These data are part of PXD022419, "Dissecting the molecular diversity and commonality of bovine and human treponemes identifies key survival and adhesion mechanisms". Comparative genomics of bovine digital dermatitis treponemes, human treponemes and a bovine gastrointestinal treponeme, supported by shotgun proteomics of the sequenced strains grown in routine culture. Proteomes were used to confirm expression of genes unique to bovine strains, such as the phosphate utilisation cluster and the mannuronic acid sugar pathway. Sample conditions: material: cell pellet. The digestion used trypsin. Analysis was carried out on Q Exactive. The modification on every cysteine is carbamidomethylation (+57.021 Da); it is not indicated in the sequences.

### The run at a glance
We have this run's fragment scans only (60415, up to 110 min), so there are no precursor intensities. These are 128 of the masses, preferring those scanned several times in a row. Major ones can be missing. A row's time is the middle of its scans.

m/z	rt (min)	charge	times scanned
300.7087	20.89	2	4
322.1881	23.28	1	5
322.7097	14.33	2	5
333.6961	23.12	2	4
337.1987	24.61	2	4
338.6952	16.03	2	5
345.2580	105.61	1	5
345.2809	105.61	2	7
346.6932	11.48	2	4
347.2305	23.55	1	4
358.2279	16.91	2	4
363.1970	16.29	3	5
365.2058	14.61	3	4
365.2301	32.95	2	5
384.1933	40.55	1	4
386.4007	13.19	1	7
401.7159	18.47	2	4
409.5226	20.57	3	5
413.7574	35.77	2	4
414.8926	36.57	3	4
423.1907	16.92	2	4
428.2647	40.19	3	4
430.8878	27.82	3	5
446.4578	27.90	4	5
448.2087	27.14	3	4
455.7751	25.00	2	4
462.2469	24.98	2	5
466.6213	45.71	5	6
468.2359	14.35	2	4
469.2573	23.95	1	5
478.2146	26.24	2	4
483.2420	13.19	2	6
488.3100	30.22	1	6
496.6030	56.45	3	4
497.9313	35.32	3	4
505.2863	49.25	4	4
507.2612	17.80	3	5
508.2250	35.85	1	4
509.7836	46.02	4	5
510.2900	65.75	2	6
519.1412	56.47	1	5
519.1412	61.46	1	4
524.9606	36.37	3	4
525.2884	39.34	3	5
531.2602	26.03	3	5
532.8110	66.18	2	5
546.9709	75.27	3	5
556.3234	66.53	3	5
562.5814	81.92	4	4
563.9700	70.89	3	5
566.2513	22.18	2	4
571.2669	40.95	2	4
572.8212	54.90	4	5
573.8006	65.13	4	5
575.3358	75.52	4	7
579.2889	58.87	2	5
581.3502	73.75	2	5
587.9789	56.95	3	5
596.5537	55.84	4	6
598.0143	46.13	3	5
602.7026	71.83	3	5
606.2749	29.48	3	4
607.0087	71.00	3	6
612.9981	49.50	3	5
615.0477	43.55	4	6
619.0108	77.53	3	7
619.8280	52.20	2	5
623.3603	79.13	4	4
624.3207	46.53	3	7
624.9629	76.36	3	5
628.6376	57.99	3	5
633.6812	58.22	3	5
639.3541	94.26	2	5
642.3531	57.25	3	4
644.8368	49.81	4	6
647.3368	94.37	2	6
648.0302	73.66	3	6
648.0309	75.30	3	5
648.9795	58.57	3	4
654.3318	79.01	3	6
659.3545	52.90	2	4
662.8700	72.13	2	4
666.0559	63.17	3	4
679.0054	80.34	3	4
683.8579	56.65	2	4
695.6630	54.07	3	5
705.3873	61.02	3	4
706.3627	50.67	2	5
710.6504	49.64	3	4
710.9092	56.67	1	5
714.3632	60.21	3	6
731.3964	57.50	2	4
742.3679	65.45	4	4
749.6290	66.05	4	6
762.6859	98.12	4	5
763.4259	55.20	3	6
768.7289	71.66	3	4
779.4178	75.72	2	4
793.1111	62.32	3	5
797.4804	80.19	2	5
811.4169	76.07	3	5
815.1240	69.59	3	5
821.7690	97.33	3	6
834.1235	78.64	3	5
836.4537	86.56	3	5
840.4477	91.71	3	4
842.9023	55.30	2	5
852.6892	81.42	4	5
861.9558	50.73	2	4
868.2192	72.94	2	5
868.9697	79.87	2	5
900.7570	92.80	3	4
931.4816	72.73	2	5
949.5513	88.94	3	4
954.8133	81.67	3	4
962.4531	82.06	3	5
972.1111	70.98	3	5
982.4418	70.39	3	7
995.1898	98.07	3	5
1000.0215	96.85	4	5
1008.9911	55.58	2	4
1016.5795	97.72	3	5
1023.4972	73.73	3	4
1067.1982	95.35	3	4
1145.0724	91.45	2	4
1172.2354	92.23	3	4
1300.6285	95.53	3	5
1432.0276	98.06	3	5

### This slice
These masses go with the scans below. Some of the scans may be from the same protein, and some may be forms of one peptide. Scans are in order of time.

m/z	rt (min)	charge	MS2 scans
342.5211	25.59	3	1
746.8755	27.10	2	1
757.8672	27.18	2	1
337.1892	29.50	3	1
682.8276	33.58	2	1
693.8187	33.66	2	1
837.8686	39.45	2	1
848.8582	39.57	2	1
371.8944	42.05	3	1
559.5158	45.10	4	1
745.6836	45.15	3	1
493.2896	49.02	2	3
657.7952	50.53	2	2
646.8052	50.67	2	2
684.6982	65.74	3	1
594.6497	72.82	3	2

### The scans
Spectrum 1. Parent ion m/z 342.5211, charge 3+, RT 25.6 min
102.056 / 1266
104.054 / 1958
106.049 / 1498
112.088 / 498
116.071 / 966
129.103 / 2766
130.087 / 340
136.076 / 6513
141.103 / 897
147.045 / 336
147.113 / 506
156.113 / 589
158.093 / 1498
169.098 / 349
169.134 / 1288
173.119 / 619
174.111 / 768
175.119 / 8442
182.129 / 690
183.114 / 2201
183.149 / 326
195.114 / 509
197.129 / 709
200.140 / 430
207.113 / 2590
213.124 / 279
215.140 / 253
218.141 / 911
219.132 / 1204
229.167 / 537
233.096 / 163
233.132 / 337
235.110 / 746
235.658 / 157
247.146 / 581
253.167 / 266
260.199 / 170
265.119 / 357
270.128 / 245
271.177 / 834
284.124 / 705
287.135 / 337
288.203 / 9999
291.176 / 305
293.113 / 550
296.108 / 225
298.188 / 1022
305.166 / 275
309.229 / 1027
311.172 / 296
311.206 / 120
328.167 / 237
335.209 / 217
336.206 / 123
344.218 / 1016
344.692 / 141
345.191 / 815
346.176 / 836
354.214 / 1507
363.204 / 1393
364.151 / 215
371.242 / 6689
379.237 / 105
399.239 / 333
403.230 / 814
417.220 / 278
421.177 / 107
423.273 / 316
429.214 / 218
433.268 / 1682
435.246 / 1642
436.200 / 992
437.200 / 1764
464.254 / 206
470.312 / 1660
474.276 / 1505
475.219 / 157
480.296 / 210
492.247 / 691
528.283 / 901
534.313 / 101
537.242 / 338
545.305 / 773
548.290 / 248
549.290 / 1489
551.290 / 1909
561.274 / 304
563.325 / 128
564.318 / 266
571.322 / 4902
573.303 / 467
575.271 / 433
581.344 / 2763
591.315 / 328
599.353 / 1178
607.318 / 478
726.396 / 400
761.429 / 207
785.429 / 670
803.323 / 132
Peak assignments:
- y1, 175.12
- y2, 288.20
- y4, 534.31
- b2, 200.14
- b3, 363.20
- b4, 492.25
- b5, 591.32
- y1-NH3, 158.09
- y2-NH3, 271.18
- y3-CH4SO, 371.24
- y4-CH4SO, 470.31
- y5-CH4SO, 599.35
- b2-H2O, 182.13
- b2-NH3, 183.11
- b3-H2O, 345.19
- b3-NH3, 346.18
- b4-NH3, 475.22
- b5-H2O, 573.30
- b7-H2O++, 417.22
- a3, 335.21
- a4, 464.25
- a5, 563.33
- internal AYE, 364.15
- Imm-E, 102.06
- Imm-M, 104.05
- Imm-R-NH3, 112.09
- Imm-Y, 136.08
Proposed sequence: KAYEVM(+15.99)IR
Reliability: secure, 99%
Source protein: Cytochrome C oxidase subunit II (cfpA, A0A0B7GZM6, Treponema phagedenis)

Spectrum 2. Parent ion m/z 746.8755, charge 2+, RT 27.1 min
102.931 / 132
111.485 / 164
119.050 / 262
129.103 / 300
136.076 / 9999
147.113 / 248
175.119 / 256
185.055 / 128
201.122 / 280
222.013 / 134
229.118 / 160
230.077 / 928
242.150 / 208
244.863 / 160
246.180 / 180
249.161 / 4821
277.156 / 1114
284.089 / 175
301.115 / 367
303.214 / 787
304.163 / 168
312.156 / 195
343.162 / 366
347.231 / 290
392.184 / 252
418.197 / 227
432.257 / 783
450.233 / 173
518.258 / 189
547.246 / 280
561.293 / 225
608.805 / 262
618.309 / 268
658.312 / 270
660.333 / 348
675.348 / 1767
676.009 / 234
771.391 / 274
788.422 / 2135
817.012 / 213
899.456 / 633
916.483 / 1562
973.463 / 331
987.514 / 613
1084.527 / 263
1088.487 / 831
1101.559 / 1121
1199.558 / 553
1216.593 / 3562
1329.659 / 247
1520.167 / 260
Peak assignments:
- y1, 147.11
- y2, 303.21
- y3, 432.26
- y4, 561.29
- y5, 675.35
- y6, 788.42
- y7, 916.48
- y8, 987.51
- y9, 1101.56
- y10, 1216.59
- y10++, 608.81
- y11, 1329.66
- b2, 277.16
- b3, 392.18
- y1-H2O, 129.10
- y5-NH3, 658.31
- y6-NH3, 771.39
- y7-NH3, 899.46
- y7-NH3++, 450.23
- y9-NH3, 1084.53
- y10-NH3, 1199.56
- a2, 249.16
- internal LD-CO, 201.12
- internal LD, 229.12
- internal DN, 230.08
- internal QL, 242.15
- internal DNA, 301.12
- internal LDN, 343.16
- Imm-Y, 136.08
Proposed sequence: YLDNAQLNEERK
Reliability: secure, 99%
Source protein: Cytochrome C oxidase subunit II (cfpA, A0A0B7GZM6, Treponema phagedenis)

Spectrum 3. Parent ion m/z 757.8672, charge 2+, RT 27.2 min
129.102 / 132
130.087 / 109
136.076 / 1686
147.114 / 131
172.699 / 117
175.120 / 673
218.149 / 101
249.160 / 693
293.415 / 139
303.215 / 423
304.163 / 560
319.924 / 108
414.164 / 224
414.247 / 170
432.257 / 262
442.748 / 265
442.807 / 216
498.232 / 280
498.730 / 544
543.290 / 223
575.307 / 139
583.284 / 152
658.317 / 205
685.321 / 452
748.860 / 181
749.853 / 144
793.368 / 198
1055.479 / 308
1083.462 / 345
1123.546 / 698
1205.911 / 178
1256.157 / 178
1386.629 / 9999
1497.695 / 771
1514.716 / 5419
Peak assignments:
- y1, 147.11
- y2, 303.22
- y3, 432.26
- y4, 583.28
- y9, 1123.55
- b9, 1083.46
- y1-H2O, 129.10
- y1-NH3, 130.09
- y3-H2O, 414.25
- a2, 249.16
- a9, 1055.48
- p-H2O++, 748.86
- p, 1514.72
- Imm-Y, 136.08
Proposed sequence: YLDNAQLNEERK, carrying a sodium ion in place of a proton (+21.982 Da) at an undetermined site
Reliability: uncertain, 40%
Source protein: Cytochrome C oxidase subunit II (cfpA, A0A0B7GZM6, Treponema phagedenis), if the peptide is right

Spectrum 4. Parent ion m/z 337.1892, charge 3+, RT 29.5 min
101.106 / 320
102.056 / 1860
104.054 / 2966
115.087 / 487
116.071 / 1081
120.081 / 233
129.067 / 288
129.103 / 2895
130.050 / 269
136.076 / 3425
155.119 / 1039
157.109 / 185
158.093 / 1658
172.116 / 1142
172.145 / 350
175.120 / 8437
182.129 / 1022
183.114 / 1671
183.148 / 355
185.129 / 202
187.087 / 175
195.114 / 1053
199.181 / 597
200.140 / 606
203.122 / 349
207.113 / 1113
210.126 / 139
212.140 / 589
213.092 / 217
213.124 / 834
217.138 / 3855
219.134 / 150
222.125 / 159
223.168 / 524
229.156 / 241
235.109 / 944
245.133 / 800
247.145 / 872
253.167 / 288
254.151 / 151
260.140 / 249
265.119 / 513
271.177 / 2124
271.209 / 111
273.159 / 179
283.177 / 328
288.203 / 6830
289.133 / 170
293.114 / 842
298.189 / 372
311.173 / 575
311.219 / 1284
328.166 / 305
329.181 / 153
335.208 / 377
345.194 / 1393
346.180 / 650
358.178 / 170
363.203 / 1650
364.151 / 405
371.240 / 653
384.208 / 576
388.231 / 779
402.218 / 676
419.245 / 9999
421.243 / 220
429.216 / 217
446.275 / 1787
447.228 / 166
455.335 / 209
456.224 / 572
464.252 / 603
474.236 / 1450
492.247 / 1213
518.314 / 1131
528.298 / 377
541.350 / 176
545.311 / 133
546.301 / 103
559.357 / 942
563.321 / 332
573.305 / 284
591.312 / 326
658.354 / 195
Compared with scan 1, the neutral mass is about 16.00 Da lighter. Shared peaks include that scan's b2, b3, b4, b5, y1 and y2. Moved by the same mass: scan 1's y4 to 518.31.
Peak assignments:
- y1, 175.12
- y2, 288.20
- y3, 419.25
- y3++, 210.13
- y4, 518.31
- b2, 200.14
- b3, 363.20
- b4, 492.25
- b5, 591.31
- y1-H2O, 157.11
- y1-NH3, 158.09
- y2-NH3, 271.18
- y3-NH3, 402.22
- b2-H2O, 182.13
- b2-NH3, 183.11
- b3-H2O, 345.19
- b3-NH3, 346.18
- b4-H2O, 474.24
- b5-H2O, 573.31
- a1, 101.11
- a2, 172.15
- a3, 335.21
- a4, 464.25
- a5, 563.32
- internal AY-CO, 207.11
- internal MI-CO, 217.14
- internal AY, 235.11
- internal MI, 245.13
- internal YE-CO, 265.12
- internal YE, 293.11
- internal AYE, 364.15
- Imm-E, 102.06
- Imm-M, 104.05
- Imm-Y, 136.08
Proposed sequence: KAYEVMIR
Reliability: secure, 99%
Source protein: Cytochrome C oxidase subunit II (cfpA, A0A0B7GZM6, Treponema phagedenis)

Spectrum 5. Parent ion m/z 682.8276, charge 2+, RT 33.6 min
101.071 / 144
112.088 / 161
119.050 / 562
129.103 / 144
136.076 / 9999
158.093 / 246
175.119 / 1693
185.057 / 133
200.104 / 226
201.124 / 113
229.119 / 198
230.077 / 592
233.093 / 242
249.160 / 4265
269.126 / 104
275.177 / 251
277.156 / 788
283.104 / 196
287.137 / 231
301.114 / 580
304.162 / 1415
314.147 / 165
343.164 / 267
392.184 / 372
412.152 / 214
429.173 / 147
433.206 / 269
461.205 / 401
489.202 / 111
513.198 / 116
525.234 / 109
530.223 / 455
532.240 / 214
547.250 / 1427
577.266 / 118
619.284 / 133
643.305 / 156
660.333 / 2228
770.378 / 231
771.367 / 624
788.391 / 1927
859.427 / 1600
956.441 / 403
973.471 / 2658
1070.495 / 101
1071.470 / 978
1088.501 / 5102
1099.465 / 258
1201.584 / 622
Against scan 2, the neutral mass is about 128.10 Da lighter. Recurring here: that scan's b2 and b3. Shifted by that mass: scan 2's y2 to 175.12 (y1 here), y3 to 304.16 (y2 here), y4 to 433.21 (y3 here), y5 to 547.25 (y4 here), y6 to 660.33 (y5 here).
Peak assignments:
- y1, 175.12
- y2, 304.16
- y3, 433.21
- y4, 547.25
- y5, 660.33
- y6, 788.39
- y7, 859.43
- y8, 973.47
- y9, 1088.50
- y10, 1201.58
- b2, 277.16
- b3, 392.18
- b5, 577.27
- y1-NH3, 158.09
- y2-NH3, 287.14
- y4-NH3, 530.22
- y5-NH3, 643.31
- y6-H2O, 770.38
- y6-NH3, 771.37
- y8-NH3, 956.44
- y9-H2O, 1070.50
- y9-NH3, 1071.47
- b4-NH3, 489.20
- a2, 249.16
- internal AQ, 200.10
- internal LD-CO, 201.12
- internal LD, 229.12
- internal DN, 230.08
- internal DNA, 301.11
- internal NAQ, 314.15
- internal LDN, 343.16
- internal DNAQ, 429.17
- Imm-Q, 101.07
- Imm-R-NH3, 112.09
- Imm-Y, 136.08
Proposed sequence: YLDNAQLNEER
Reliability: secure, 99%
Source protein: Cytochrome C oxidase subunit II (cfpA, A0A0B7GZM6, Treponema phagedenis)

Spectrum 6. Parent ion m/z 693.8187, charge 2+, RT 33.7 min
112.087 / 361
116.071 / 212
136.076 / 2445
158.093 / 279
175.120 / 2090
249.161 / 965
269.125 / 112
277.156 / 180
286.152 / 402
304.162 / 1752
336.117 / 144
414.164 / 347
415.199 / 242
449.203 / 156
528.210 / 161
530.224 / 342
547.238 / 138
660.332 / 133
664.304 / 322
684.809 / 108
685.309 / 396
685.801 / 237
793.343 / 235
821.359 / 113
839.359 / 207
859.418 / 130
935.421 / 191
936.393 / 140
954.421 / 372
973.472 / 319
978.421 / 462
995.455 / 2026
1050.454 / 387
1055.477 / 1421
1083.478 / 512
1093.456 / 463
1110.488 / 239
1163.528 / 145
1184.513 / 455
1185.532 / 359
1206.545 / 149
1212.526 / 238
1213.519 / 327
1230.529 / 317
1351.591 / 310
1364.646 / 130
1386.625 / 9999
Against scan 5, the neutral mass is about 21.98 Da heavier. The peaks in common include scan 5's b2, y1, y2, y4, y5, y7 and y8. Moved by the same mass: scan 5's b3 to 414.16, y9 to 1110.49.
Peak assignments:
- y1, 175.12
- y2, 304.16
- y4, 547.24
- y5, 660.33
- y7, 859.42
- y8, 973.47
- y9, 1110.49
- b2, 277.16
- b3, 414.16
- b4, 528.21
- b8, 954.42
- b9, 1083.48
- b10, 1212.53
- y1-NH3, 158.09
- y2-H2O, 286.15
- y3-H2O, 415.20
- y4-NH3, 530.22
- y9-NH3, 1093.46
- y10-NH3, 1206.55
- a2, 249.16
- a9, 1055.48
- p-H2O++, 684.81
- p-NH3++, 685.31
- p, 1386.63
- Imm-R-NH3, 112.09
- Imm-Y, 136.08
- b10 isotope, 1213.52
Proposed sequence: YLDNAQLNEER + a sodium ion in place of a proton (+21.982 Da) (site open)
Reliability: probable, 90%
Source protein: Cytochrome C oxidase subunit II (cfpA, A0A0B7GZM6, Treponema phagedenis)

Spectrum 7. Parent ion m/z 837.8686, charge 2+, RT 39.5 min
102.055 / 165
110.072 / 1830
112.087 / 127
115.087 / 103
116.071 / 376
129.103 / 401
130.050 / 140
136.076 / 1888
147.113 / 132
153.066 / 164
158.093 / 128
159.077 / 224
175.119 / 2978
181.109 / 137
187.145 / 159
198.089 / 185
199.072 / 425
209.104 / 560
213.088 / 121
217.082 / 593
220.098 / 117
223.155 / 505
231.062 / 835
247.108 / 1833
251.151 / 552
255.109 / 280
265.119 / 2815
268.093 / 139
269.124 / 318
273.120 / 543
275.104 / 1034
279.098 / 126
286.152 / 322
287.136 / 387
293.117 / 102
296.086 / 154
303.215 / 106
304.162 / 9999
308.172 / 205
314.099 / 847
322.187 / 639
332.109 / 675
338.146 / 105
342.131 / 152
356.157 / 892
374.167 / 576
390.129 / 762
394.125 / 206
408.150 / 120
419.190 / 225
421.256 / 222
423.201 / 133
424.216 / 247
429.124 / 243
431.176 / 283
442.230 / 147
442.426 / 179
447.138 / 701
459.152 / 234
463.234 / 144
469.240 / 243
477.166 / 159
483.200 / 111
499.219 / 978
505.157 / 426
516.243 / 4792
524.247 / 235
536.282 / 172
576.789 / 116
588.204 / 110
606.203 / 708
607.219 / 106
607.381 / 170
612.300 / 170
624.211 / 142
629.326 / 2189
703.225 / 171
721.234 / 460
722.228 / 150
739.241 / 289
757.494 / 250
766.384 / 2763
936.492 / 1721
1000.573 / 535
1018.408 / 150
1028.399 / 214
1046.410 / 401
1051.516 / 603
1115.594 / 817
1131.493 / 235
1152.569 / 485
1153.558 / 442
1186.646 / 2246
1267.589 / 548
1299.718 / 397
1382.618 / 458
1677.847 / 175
Peak assignments:
- y1, 175.12
- y2, 304.16
- y3, 419.19
- y4, 516.24
- y5, 629.33
- y6, 766.38
- y8, 936.49
- y9, 1051.52
- y10, 1152.57
- y10++, 576.79
- y11, 1267.59
- y12, 1382.62
- b2, 293.12
- b5, 624.21
- b6, 739.24
- b9, 1046.41
- y1-NH3, 158.09
- y2-H2O, 286.15
- y2-NH3, 287.14
- y4-NH3, 499.22
- y5-NH3, 612.30
- b2-H2O, 275.10
- b3-H2O, 390.13
- b4-H2O, 505.16
- b5-H2O, 606.20
- b6-H2O, 721.23
- b9-H2O, 1028.40
- a1, 102.06
- a2, 265.12
- a9, 1018.41
- internal AH-CO, 181.11
- internal DT-H2O, 199.07
- internal AH, 209.10
- internal PD, 213.09
- internal DT, 217.08
- internal HL-CO, 223.16
- internal DD, 231.06
- internal HL, 251.15
- internal YD, 279.10
- internal VAH, 308.17
- internal DDT-H2O, 314.10
- internal AHL, 322.19
- internal DDT, 332.11
- internal PDE, 342.13
- internal YDD, 394.13
- internal VAHL, 421.26
- internal DVAH, 423.20
- internal DTDV, 431.18
- internal DDTD, 447.14
- internal HLPD, 463.23
- Imm-H, 110.07
- Imm-R-NH3, 112.09
- Imm-Y, 136.08
Proposed sequence: EYDDTDVAHLPDER
Reliability: secure, 99%
Source protein: Cytochrome C oxidase subunit II (cfpA, A0A0B7GZM6, Treponema phagedenis)

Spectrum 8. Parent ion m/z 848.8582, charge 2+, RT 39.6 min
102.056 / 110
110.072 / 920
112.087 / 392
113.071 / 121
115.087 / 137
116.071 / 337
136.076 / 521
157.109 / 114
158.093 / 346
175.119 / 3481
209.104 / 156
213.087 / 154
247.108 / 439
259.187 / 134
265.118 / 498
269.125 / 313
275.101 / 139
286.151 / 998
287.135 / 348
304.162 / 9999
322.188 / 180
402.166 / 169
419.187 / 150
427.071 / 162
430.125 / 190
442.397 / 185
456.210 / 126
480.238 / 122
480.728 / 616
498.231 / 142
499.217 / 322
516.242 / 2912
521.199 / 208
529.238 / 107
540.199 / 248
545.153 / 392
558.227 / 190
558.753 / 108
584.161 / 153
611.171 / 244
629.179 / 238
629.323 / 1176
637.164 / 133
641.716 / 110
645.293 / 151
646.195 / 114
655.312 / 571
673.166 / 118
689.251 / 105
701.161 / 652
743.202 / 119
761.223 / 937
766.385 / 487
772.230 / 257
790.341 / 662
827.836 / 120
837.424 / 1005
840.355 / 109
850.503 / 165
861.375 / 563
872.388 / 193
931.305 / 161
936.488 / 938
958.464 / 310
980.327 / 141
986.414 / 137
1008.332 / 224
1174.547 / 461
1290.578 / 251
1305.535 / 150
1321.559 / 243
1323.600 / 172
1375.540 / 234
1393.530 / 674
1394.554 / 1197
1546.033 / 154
Against scan 7, this peptide measures about 21.98 Da heavier. Recurring here: scan 7's y1, y2, y3, y4, y5, y6 and y8. Moved by the same mass: that scan's b5 to 646.20, b6 to 761.22.
Peak assignments:
- y1, 175.12
- y2, 304.16
- y3, 419.19
- y4, 516.24
- y5, 629.32
- y6, 766.39
- y7, 837.42
- y8, 936.49
- b3, 430.13
- b4, 545.15
- b5, 646.20
- b6, 761.22
- y1-H2O, 157.11
- y1-NH3, 158.09
- y2-H2O, 286.15
- y2-NH3, 287.14
- y3-NH3, 402.17
- y4-H2O, 498.23
- y4-NH3, 499.22
- b6-H2O, 743.20
- b12-H2O, 1375.54
- p-NH3++, 840.36
- internal AH, 209.10
- internal PD, 213.09
- internal AHL, 322.19
- Imm-E, 102.06
- Imm-H, 110.07
- Imm-R-NH3, 112.09
- Imm-Y, 136.08
Proposed sequence: EYDDTDVAHLPDER, carrying a sodium ion in place of a proton (+21.982 Da) at an undetermined site
Reliability: probable, 90%
Source protein: Cytochrome C oxidase subunit II (cfpA, A0A0B7GZM6, Treponema phagedenis)

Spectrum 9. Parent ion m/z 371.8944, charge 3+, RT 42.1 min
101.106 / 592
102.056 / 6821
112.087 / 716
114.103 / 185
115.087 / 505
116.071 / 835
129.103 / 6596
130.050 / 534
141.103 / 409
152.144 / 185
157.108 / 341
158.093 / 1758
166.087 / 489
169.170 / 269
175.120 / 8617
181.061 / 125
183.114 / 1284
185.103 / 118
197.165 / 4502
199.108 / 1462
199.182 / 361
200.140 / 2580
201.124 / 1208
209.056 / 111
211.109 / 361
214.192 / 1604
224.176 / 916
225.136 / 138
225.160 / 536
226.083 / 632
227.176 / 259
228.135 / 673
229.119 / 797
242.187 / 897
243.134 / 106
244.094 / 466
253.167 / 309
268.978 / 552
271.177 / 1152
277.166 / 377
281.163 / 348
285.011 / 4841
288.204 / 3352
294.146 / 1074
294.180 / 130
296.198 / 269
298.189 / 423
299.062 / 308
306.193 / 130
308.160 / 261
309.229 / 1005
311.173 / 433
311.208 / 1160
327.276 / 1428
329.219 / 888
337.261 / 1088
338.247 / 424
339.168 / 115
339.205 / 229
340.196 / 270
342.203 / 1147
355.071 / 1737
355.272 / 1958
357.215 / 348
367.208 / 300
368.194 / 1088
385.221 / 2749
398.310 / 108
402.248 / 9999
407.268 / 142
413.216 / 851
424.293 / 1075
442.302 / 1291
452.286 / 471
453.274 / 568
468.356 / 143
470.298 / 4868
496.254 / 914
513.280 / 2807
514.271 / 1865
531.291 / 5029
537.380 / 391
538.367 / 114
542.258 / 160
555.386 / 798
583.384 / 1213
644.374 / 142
Peak assignments:
- y1, 175.12
- y2, 288.20
- y3, 402.25
- y4, 531.29
- y5, 644.37
- b2, 242.19
- b3, 355.27
- b4, 470.30
- b5, 583.38
- y1-H2O, 157.11
- y1-NH3, 158.09
- y2-NH3, 271.18
- y3-NH3, 385.22
- y4-H2O, 513.28
- b2-H2O, 224.18
- b2-NH3, 225.16
- b3-H2O, 337.26
- b3-NH3, 338.25
- b4-H2O, 452.29
- b4-NH3, 453.27
- a1, 101.11
- a2, 214.19
- a3, 327.28
- a4, 442.30
- a5, 555.39
- internal II-CO, 199.18
- internal NI-CO, 200.14
- internal ID-CO, 201.12
- internal EN-H2O, 226.08
- internal II, 227.18
- internal NI, 228.14
- internal ID, 229.12
- internal LE, 243.13
- internal EN, 244.09
- internal IID, 342.20
- Imm-E, 102.06
- Imm-R-NH3, 112.09
Proposed sequence: KIIDLENIR
Reliability: secure, 99%
Source protein: Cytochrome C oxidase subunit II (cfpA, A0A0B7GZM6, Treponema phagedenis)

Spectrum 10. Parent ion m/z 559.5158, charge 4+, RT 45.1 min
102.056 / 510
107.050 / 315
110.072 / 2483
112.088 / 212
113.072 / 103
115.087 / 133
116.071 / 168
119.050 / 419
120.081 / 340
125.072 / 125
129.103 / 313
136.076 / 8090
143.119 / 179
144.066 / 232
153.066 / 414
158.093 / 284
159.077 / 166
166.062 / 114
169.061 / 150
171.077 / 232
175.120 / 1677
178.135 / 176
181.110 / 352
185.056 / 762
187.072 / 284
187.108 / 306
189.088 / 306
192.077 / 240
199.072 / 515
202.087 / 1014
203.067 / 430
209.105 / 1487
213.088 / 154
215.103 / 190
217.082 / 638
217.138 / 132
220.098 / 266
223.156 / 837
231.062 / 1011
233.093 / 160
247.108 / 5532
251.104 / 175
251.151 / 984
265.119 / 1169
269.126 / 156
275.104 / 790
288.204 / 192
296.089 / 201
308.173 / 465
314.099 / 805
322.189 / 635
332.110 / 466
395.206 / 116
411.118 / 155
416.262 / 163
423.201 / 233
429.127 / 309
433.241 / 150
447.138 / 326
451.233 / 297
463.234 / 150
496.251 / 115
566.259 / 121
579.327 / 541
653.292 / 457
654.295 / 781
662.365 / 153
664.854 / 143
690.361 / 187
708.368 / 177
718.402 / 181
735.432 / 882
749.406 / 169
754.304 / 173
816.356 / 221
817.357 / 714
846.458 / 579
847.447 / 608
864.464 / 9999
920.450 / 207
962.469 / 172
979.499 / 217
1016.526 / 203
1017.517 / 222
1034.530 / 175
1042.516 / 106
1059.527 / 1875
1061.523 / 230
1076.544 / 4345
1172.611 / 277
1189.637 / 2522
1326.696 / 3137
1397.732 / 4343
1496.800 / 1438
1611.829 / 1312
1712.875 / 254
Relative to scan 7, the neutral mass is about 560.31 Da heavier. The peaks in common include scan 7's y1. Shifted by that mass: scan 7's y2 to 864.46 (y6 here), y3 to 979.50 (y7 here), y4 to 1076.54 (y8 here), y5 to 1189.64 (y9 here), y6 to 1326.70 (y10 here).
Peak assignments:
- y1, 175.12
- y2, 288.20
- y3, 416.26
- y4, 579.33
- y5, 735.43
- y6, 864.46
- y7, 979.50
- y8, 1076.54
- y9, 1189.64
- y10, 1326.70
- y11, 1397.73
- y12, 1496.80
- y13, 1611.83
- y14, 1712.88
- y1-NH3, 158.09
- y5-NH3, 718.40
- y6-H2O, 846.46
- y6-NH3, 847.45
- y7-NH3, 962.47
- y8-NH3, 1059.53
- y9-NH3, 1172.61
- y11-H2O++, 690.36
- b2-H2O, 275.10
- a1, 102.06
- a2, 265.12
- internal AH-CO, 181.11
- internal DV-CO, 187.11
- internal DT-CO, 189.09
- internal DT-H2O, 199.07
- internal DD-CO, 203.07
- internal AH, 209.11
- internal PD, 213.09
- internal DV, 215.10
- internal DT, 217.08
- internal HL-CO, 223.16
- internal DD, 231.06
- internal HL, 251.15
- internal VAH, 308.17
- internal DDT-H2O, 314.10
- internal AHL, 322.19
- internal DDT, 332.11
- internal DVAH, 423.20
- internal DDTD, 447.14
- internal HLPD, 463.23
- Imm-H, 110.07
- Imm-R-NH3, 112.09
- Imm-Y, 136.08
Proposed sequence: EYDDTDVAHLPDERYQLR
Reliability: secure, 99%
Source protein: Cytochrome C oxidase subunit II (cfpA, A0A0B7GZM6, Treponema phagedenis)
Probably co-isolated: EGLYSDFER (2+), giving b2 187.07, y3 451.23, y4 566.26, y5 653.29, y6 816.36

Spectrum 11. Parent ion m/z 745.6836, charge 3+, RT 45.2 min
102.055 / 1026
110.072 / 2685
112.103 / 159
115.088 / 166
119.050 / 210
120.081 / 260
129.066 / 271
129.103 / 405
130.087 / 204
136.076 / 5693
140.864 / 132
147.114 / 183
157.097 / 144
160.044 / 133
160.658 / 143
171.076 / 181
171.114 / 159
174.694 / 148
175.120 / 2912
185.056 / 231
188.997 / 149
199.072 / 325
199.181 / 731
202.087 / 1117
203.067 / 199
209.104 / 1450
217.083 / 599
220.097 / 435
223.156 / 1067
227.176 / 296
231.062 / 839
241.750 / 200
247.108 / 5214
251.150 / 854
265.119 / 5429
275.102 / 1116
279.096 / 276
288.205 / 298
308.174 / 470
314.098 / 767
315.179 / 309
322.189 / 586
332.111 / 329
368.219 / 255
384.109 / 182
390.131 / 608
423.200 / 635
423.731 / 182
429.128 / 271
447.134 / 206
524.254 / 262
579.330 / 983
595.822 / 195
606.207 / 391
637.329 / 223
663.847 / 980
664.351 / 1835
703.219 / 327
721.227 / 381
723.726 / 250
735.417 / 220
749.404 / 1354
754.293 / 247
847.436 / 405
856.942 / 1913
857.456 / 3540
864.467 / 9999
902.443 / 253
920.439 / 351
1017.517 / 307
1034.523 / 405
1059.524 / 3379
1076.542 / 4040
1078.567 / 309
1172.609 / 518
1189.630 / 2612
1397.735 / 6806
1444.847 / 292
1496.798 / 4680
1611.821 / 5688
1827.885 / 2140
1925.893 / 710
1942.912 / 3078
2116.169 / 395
Same neutral mass as scan 10, in a different charge state and at about the same time. The peaks in common include that scan's y4, y5, y6, y8, y9, y11, y12 and y13.
Peak assignments:
- y1, 175.12
- y2, 288.21
- y4, 579.33
- y5, 735.42
- y5++, 368.22
- y6, 864.47
- y8, 1076.54
- y9, 1189.63
- y10++, 663.85
- y11, 1397.74
- y12, 1496.80
- y13, 1611.82
- y14++, 856.94
- y15, 1827.89
- y16, 1942.91
- y6-NH3, 847.44
- y6-H2O++, 423.73
- y8-NH3, 1059.52
- y9-NH3, 1172.61
- y16-NH3, 1925.89
- b2-H2O, 275.10
- b3-H2O, 390.13
- b5-H2O, 606.21
- b6-H2O, 721.23
- a1, 102.06
- a2, 265.12
- internal VA, 171.11
- internal DT-H2O, 199.07
- internal DD-CO, 203.07
- internal AH, 209.10
- internal DT, 217.08
- internal HL-CO, 223.16
- internal DD, 231.06
- internal HL, 251.15
- internal YD, 279.10
- internal AHL, 322.19
- internal DVAH, 423.20
- internal DDTD, 447.13
- Imm-H, 110.07
- Imm-Y, 136.08
Proposed sequence: EYDDTDVAHLPDERYQLR
Reliability: secure, 99%
Source protein: Cytochrome C oxidase subunit II (cfpA, A0A0B7GZM6, Treponema phagedenis)

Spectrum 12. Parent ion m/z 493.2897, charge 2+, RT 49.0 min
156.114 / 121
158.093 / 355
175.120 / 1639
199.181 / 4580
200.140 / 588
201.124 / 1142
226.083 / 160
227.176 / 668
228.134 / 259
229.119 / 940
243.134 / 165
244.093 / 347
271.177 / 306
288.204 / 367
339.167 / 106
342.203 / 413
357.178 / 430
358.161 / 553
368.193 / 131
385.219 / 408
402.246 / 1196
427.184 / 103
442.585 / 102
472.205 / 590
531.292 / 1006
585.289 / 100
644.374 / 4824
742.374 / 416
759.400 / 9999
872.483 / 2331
Peak assignments:
- y1, 175.12
- y2, 288.20
- y3, 402.25
- y4, 531.29
- y5, 644.37
- y6, 759.40
- y7, 872.48
- b2, 227.18
- b3, 342.20
- y1-NH3, 158.09
- y2-NH3, 271.18
- y3-NH3, 385.22
- y6-NH3, 742.37
- a2, 199.18
- internal NI-CO, 200.14
- internal ID-CO, 201.12
- internal EN-H2O, 226.08
- internal NI, 228.13
- internal ID, 229.12
- internal LE, 243.13
- internal EN, 244.09
- internal LEN-H2O, 339.17
- internal LEN, 357.18
- internal DLE, 358.16
- internal DLEN, 472.21
Proposed sequence: IIDLENIR
Reliability: uncertain, 50%
Close rivals: IIDIENIR - uncertain, 50%
Source protein: Cytochrome C oxidase subunit II (cfpA, A0A0B7GZM6, Treponema phagedenis)

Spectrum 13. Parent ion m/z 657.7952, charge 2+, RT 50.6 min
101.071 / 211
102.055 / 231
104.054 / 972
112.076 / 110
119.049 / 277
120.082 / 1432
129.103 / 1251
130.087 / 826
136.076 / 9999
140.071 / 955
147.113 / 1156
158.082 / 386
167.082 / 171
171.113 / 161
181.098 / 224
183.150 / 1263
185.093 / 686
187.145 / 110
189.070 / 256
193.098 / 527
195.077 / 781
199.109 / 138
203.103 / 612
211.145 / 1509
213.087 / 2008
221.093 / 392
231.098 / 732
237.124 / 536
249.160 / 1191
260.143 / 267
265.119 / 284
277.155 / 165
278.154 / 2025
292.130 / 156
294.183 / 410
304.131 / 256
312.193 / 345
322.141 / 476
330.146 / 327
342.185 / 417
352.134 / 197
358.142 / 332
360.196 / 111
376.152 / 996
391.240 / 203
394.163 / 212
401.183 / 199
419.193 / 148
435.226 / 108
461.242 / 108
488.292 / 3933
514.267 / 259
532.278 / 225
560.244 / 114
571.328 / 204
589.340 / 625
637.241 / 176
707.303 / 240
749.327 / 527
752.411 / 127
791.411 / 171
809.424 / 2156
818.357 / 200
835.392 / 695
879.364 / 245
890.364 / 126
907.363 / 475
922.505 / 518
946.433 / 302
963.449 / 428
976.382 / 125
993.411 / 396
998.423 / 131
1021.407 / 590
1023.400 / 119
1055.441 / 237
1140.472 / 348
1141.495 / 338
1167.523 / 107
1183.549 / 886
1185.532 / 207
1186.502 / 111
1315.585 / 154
Peak assignments:
- y1, 147.11
- y2, 294.18
- y6, 835.39
- y7, 963.45
- y9, 1183.55
- b2, 189.07
- b3, 352.13
- b7, 907.36
- b8, 1021.41
- y1-H2O, 129.10
- y1-NH3, 130.09
- y2-NH3, 277.16
- y6-NH3, 818.36
- y7-NH3, 946.43
- a7, 879.36
- a8, 993.41
- Imm-Q, 101.07
- Imm-M, 104.05
- Imm-F, 120.08
- Imm-Y, 136.08
Proposed sequence: MGYQYIENFK with a sodium ion in place of a proton (+21.982 Da) (unlocalised)
Reliability: probable, 90%
Source protein: Cytochrome C oxidase subunit II (cfpA, A0A0B7GZM6, Treponema phagedenis)

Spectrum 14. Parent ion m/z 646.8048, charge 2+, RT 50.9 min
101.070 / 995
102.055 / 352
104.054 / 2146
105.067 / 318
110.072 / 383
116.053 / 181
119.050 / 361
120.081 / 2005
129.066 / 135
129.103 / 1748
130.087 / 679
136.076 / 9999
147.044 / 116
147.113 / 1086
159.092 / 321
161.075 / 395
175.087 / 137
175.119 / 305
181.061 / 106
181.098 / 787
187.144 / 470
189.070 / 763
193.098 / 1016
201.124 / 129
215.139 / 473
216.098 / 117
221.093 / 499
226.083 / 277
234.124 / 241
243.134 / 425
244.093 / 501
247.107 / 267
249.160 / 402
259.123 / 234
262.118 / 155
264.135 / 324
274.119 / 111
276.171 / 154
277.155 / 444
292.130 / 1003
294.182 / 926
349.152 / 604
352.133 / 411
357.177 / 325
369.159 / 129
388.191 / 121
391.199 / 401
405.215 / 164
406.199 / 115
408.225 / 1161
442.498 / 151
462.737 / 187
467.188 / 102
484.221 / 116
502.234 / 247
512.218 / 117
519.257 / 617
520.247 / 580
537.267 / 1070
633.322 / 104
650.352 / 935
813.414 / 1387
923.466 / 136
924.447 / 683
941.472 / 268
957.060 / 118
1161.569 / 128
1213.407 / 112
Compared with scan 13, the neutral mass is about 21.98 Da lighter. Recurring here: that scan's b2, b3, y1 and y2. Shifted by that mass: that scan's y6 to 813.41, y7 to 941.47, y9 to 1161.57.
Peak assignments:
- y1, 147.11
- y2, 294.18
- y3, 408.23
- y4, 537.27
- y5, 650.35
- y6, 813.41
- y7, 941.47
- y9, 1161.57
- b2, 189.07
- b3, 352.13
- y1-H2O, 129.10
- y1-NH3, 130.09
- y2-H2O, 276.17
- y2-NH3, 277.16
- y3-NH3, 391.20
- y4-H2O, 519.26
- y4-NH3, 520.25
- y5-NH3, 633.32
- y7-H2O, 923.47
- y7-NH3, 924.45
- a2, 161.08
- internal GY-CO, 193.10
- internal IE-CO, 215.14
- internal EN-CO, 216.10
- internal GY, 221.09
- internal EN-H2O, 226.08
- internal NF-CO, 234.12
- internal IE, 243.13
- internal EN, 244.09
- internal NF, 262.12
- internal YQ-CO, 264.14
- internal YQ, 292.13
- internal GYQ, 349.15
- internal IEN, 357.18
- internal QYI, 405.22
- internal YIE, 406.20
- internal GYQY, 512.22
- Imm-Q, 101.07
- Imm-E, 102.06
- Imm-M, 104.05
- Imm-F, 120.08
- Imm-Y, 136.08
Proposed sequence: MGYQYIENFK
Reliability: secure, 99%
Source protein: Cytochrome C oxidase subunit II (cfpA, A0A0B7GZM6, Treponema phagedenis)

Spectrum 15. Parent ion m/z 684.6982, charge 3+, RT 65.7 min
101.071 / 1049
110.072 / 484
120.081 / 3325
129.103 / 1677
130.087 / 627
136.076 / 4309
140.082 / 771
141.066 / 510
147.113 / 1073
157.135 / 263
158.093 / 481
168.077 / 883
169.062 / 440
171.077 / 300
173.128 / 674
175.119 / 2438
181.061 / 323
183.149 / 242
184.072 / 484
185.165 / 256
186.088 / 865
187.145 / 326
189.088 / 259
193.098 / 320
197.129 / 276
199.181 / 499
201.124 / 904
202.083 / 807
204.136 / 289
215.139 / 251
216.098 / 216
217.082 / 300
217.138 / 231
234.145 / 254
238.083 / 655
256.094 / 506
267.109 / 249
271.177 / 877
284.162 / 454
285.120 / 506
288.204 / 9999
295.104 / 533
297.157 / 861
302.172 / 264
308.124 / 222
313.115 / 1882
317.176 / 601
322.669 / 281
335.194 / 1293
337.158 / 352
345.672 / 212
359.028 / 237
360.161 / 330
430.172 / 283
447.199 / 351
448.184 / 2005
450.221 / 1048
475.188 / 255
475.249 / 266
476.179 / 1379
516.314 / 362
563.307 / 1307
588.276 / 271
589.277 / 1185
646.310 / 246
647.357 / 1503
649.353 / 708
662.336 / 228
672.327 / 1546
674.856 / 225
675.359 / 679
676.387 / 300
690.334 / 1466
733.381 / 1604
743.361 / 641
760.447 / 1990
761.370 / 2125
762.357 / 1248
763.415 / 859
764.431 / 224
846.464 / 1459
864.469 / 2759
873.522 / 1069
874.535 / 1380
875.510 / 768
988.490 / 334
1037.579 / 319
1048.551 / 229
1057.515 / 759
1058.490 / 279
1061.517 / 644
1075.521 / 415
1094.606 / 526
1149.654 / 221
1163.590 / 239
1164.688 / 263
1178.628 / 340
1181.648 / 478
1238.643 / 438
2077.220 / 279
Peak assignments:
- y1, 147.11
- y2, 234.15
- y3, 335.19
- y4, 450.22
- y5, 563.31
- y6, 676.39
- y7, 763.42
- y8, 864.47
- y11, 1178.63
- b4, 475.25
- b5, 589.28
- b6, 690.33
- b6++, 345.67
- b7, 761.37
- b9, 988.49
- b10, 1075.52
- y1-H2O, 129.10
- y1-NH3, 130.09
- y3-H2O, 317.18
- y8-H2O, 846.46
- b6-H2O, 672.33
- b6-NH3++, 337.16
- b7-H2O, 743.36
- b10-H2O, 1057.52
- b10-NH3, 1058.49
- a6, 662.34
- internal SLT-H2O, 284.16
- internal SLT, 302.17
- Imm-F, 120.08
Proposed sequence: NRGFNTAINSLTSILDTSK
Reliability: uncertain, 50%
Close rivals: NRGFNTAINSITSILDTSK - uncertain, 50%
Source protein: Cytochrome C oxidase subunit II (cfpA, A0A0B7GZM6, Treponema phagedenis)

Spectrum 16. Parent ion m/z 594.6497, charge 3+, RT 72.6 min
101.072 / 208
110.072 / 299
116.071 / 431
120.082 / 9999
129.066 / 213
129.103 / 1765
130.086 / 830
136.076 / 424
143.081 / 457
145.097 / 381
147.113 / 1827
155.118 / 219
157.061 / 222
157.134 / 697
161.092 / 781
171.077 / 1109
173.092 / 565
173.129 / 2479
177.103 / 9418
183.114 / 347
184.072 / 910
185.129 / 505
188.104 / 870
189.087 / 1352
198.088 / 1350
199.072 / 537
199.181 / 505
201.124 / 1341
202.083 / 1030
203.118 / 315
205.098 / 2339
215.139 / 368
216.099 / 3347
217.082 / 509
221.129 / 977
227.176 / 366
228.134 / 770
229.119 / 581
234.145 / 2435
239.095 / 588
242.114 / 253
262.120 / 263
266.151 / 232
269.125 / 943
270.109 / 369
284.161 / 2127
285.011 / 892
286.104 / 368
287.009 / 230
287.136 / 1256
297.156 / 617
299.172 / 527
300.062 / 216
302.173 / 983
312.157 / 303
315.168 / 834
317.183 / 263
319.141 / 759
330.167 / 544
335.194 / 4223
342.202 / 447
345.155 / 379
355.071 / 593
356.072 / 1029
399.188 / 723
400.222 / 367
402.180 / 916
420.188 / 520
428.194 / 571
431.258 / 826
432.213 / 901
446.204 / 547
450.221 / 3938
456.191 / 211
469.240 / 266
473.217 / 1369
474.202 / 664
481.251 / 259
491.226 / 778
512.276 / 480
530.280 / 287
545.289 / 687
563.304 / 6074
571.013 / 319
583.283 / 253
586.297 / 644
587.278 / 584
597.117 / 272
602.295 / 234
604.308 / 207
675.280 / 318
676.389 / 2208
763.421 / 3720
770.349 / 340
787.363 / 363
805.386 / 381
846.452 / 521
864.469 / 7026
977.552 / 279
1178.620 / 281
Peak assignments:
- y1, 147.11
- y2, 234.15
- y3, 335.19
- y4, 450.22
- y5, 563.30
- y6, 676.39
- y7, 763.42
- y8, 864.47
- y9, 977.55
- y11, 1178.62
- b2, 205.10
- b3, 319.14
- b4, 420.19
- b5, 491.23
- b6, 604.31
- b8, 805.39
- y1-H2O, 129.10
- y1-NH3, 130.09
- y3-H2O, 317.18
- y4-H2O, 432.21
- y5-H2O, 545.29
- y8-H2O, 846.45
- b4-H2O, 402.18
- b5-H2O, 473.22
- b5-NH3, 474.20
- b6-H2O, 586.30
- b6-NH3, 587.28
- a2, 177.10
- internal TA-CO, 145.10
- internal AI-CO, 157.13
- internal TS-CO, 161.09
- internal TS-H2O, 171.08
- internal TA, 173.09
- internal SL-CO, 173.13
- internal SL-H2O, 183.11
- internal NS-H2O, 184.07
- internal AI, 185.13
- internal NT-CO, 188.10
- internal TS, 189.09
- internal NT-H2O, 198.09
- internal DT-H2O, 199.07
- internal IL-CO, 199.18
- internal SL, 201.12
- internal NS, 202.08
- internal LT, 215.14
- internal NT, 216.10
- internal DT, 217.08
- internal IL, 227.18
- internal IN, 228.13
- internal LD, 229.12
- internal FN, 262.12
- internal NTA-H2O, 269.13
- internal SLT-H2O, 284.16
- internal NTA, 287.14
- internal INS-H2O, 297.16
- internal AIN, 299.17
- internal SLT, 302.17
- internal LDT-H2O, 312.16
- internal INS, 315.17
- internal LDT, 330.17
- internal ILD, 342.20
- internal NTAI, 400.22
- Imm-F, 120.08
Proposed sequence: GFNTAINSLTSILDTSK
Reliability: uncertain, 50%
Close rivals: GFNTAINSITSILDTSK - uncertain, 50%
Source protein: Cytochrome C oxidase subunit II (cfpA, A0A0B7GZM6, Treponema phagedenis)

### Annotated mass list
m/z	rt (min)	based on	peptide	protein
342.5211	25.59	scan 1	KAYEVM(+15.99)IR	cfpA
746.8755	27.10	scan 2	YLDNAQLNEERK	cfpA
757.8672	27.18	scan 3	YLDNAQLNEERK with a sodium ion in place of a proton (+21.982 Da) (unlocalised) (only a guess)	cfpA, if the peptide is right
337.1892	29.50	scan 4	KAYEVMIR	cfpA
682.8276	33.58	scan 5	YLDNAQLNEER	cfpA
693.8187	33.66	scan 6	YLDNAQLNEER, carrying a sodium ion in place of a proton (+21.982 Da) at an undetermined site	cfpA
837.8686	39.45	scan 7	EYDDTDVAHLPDER	cfpA
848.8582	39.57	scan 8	EYDDTDVAHLPDER plus a sodium ion in place of a proton (+21.982 Da), site not determined	cfpA
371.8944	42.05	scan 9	KIIDLENIR	cfpA
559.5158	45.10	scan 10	EYDDTDVAHLPDERYQLR	cfpA
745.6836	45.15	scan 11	EYDDTDVAHLPDERYQLR	cfpA
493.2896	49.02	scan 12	IIDLENIR (I or L uncertain)	cfpA
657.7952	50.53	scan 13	MGYQYIENFK + a sodium ion in place of a proton (+21.982 Da) (site open)	cfpA
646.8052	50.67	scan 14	MGYQYIENFK	cfpA
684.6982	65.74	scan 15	NRGFNTAINSLTSILDTSK (I or L uncertain)	cfpA
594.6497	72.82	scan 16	GFNTAINSLTSILDTSK (I or L uncertain)	cfpA

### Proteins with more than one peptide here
- Scans 1, 2, 4, 5, 6, 7, 8, 9, 10, 11, 12, 13, 14, 15 and 16: 10 peptides of Cytochrome C oxidase subunit II (cfpA, A0A0B7GZM6, Treponema phagedenis). These scans cover residues 326-363, 372-389 and 392-410 of its 679 residues. Scan 3 may belong here too.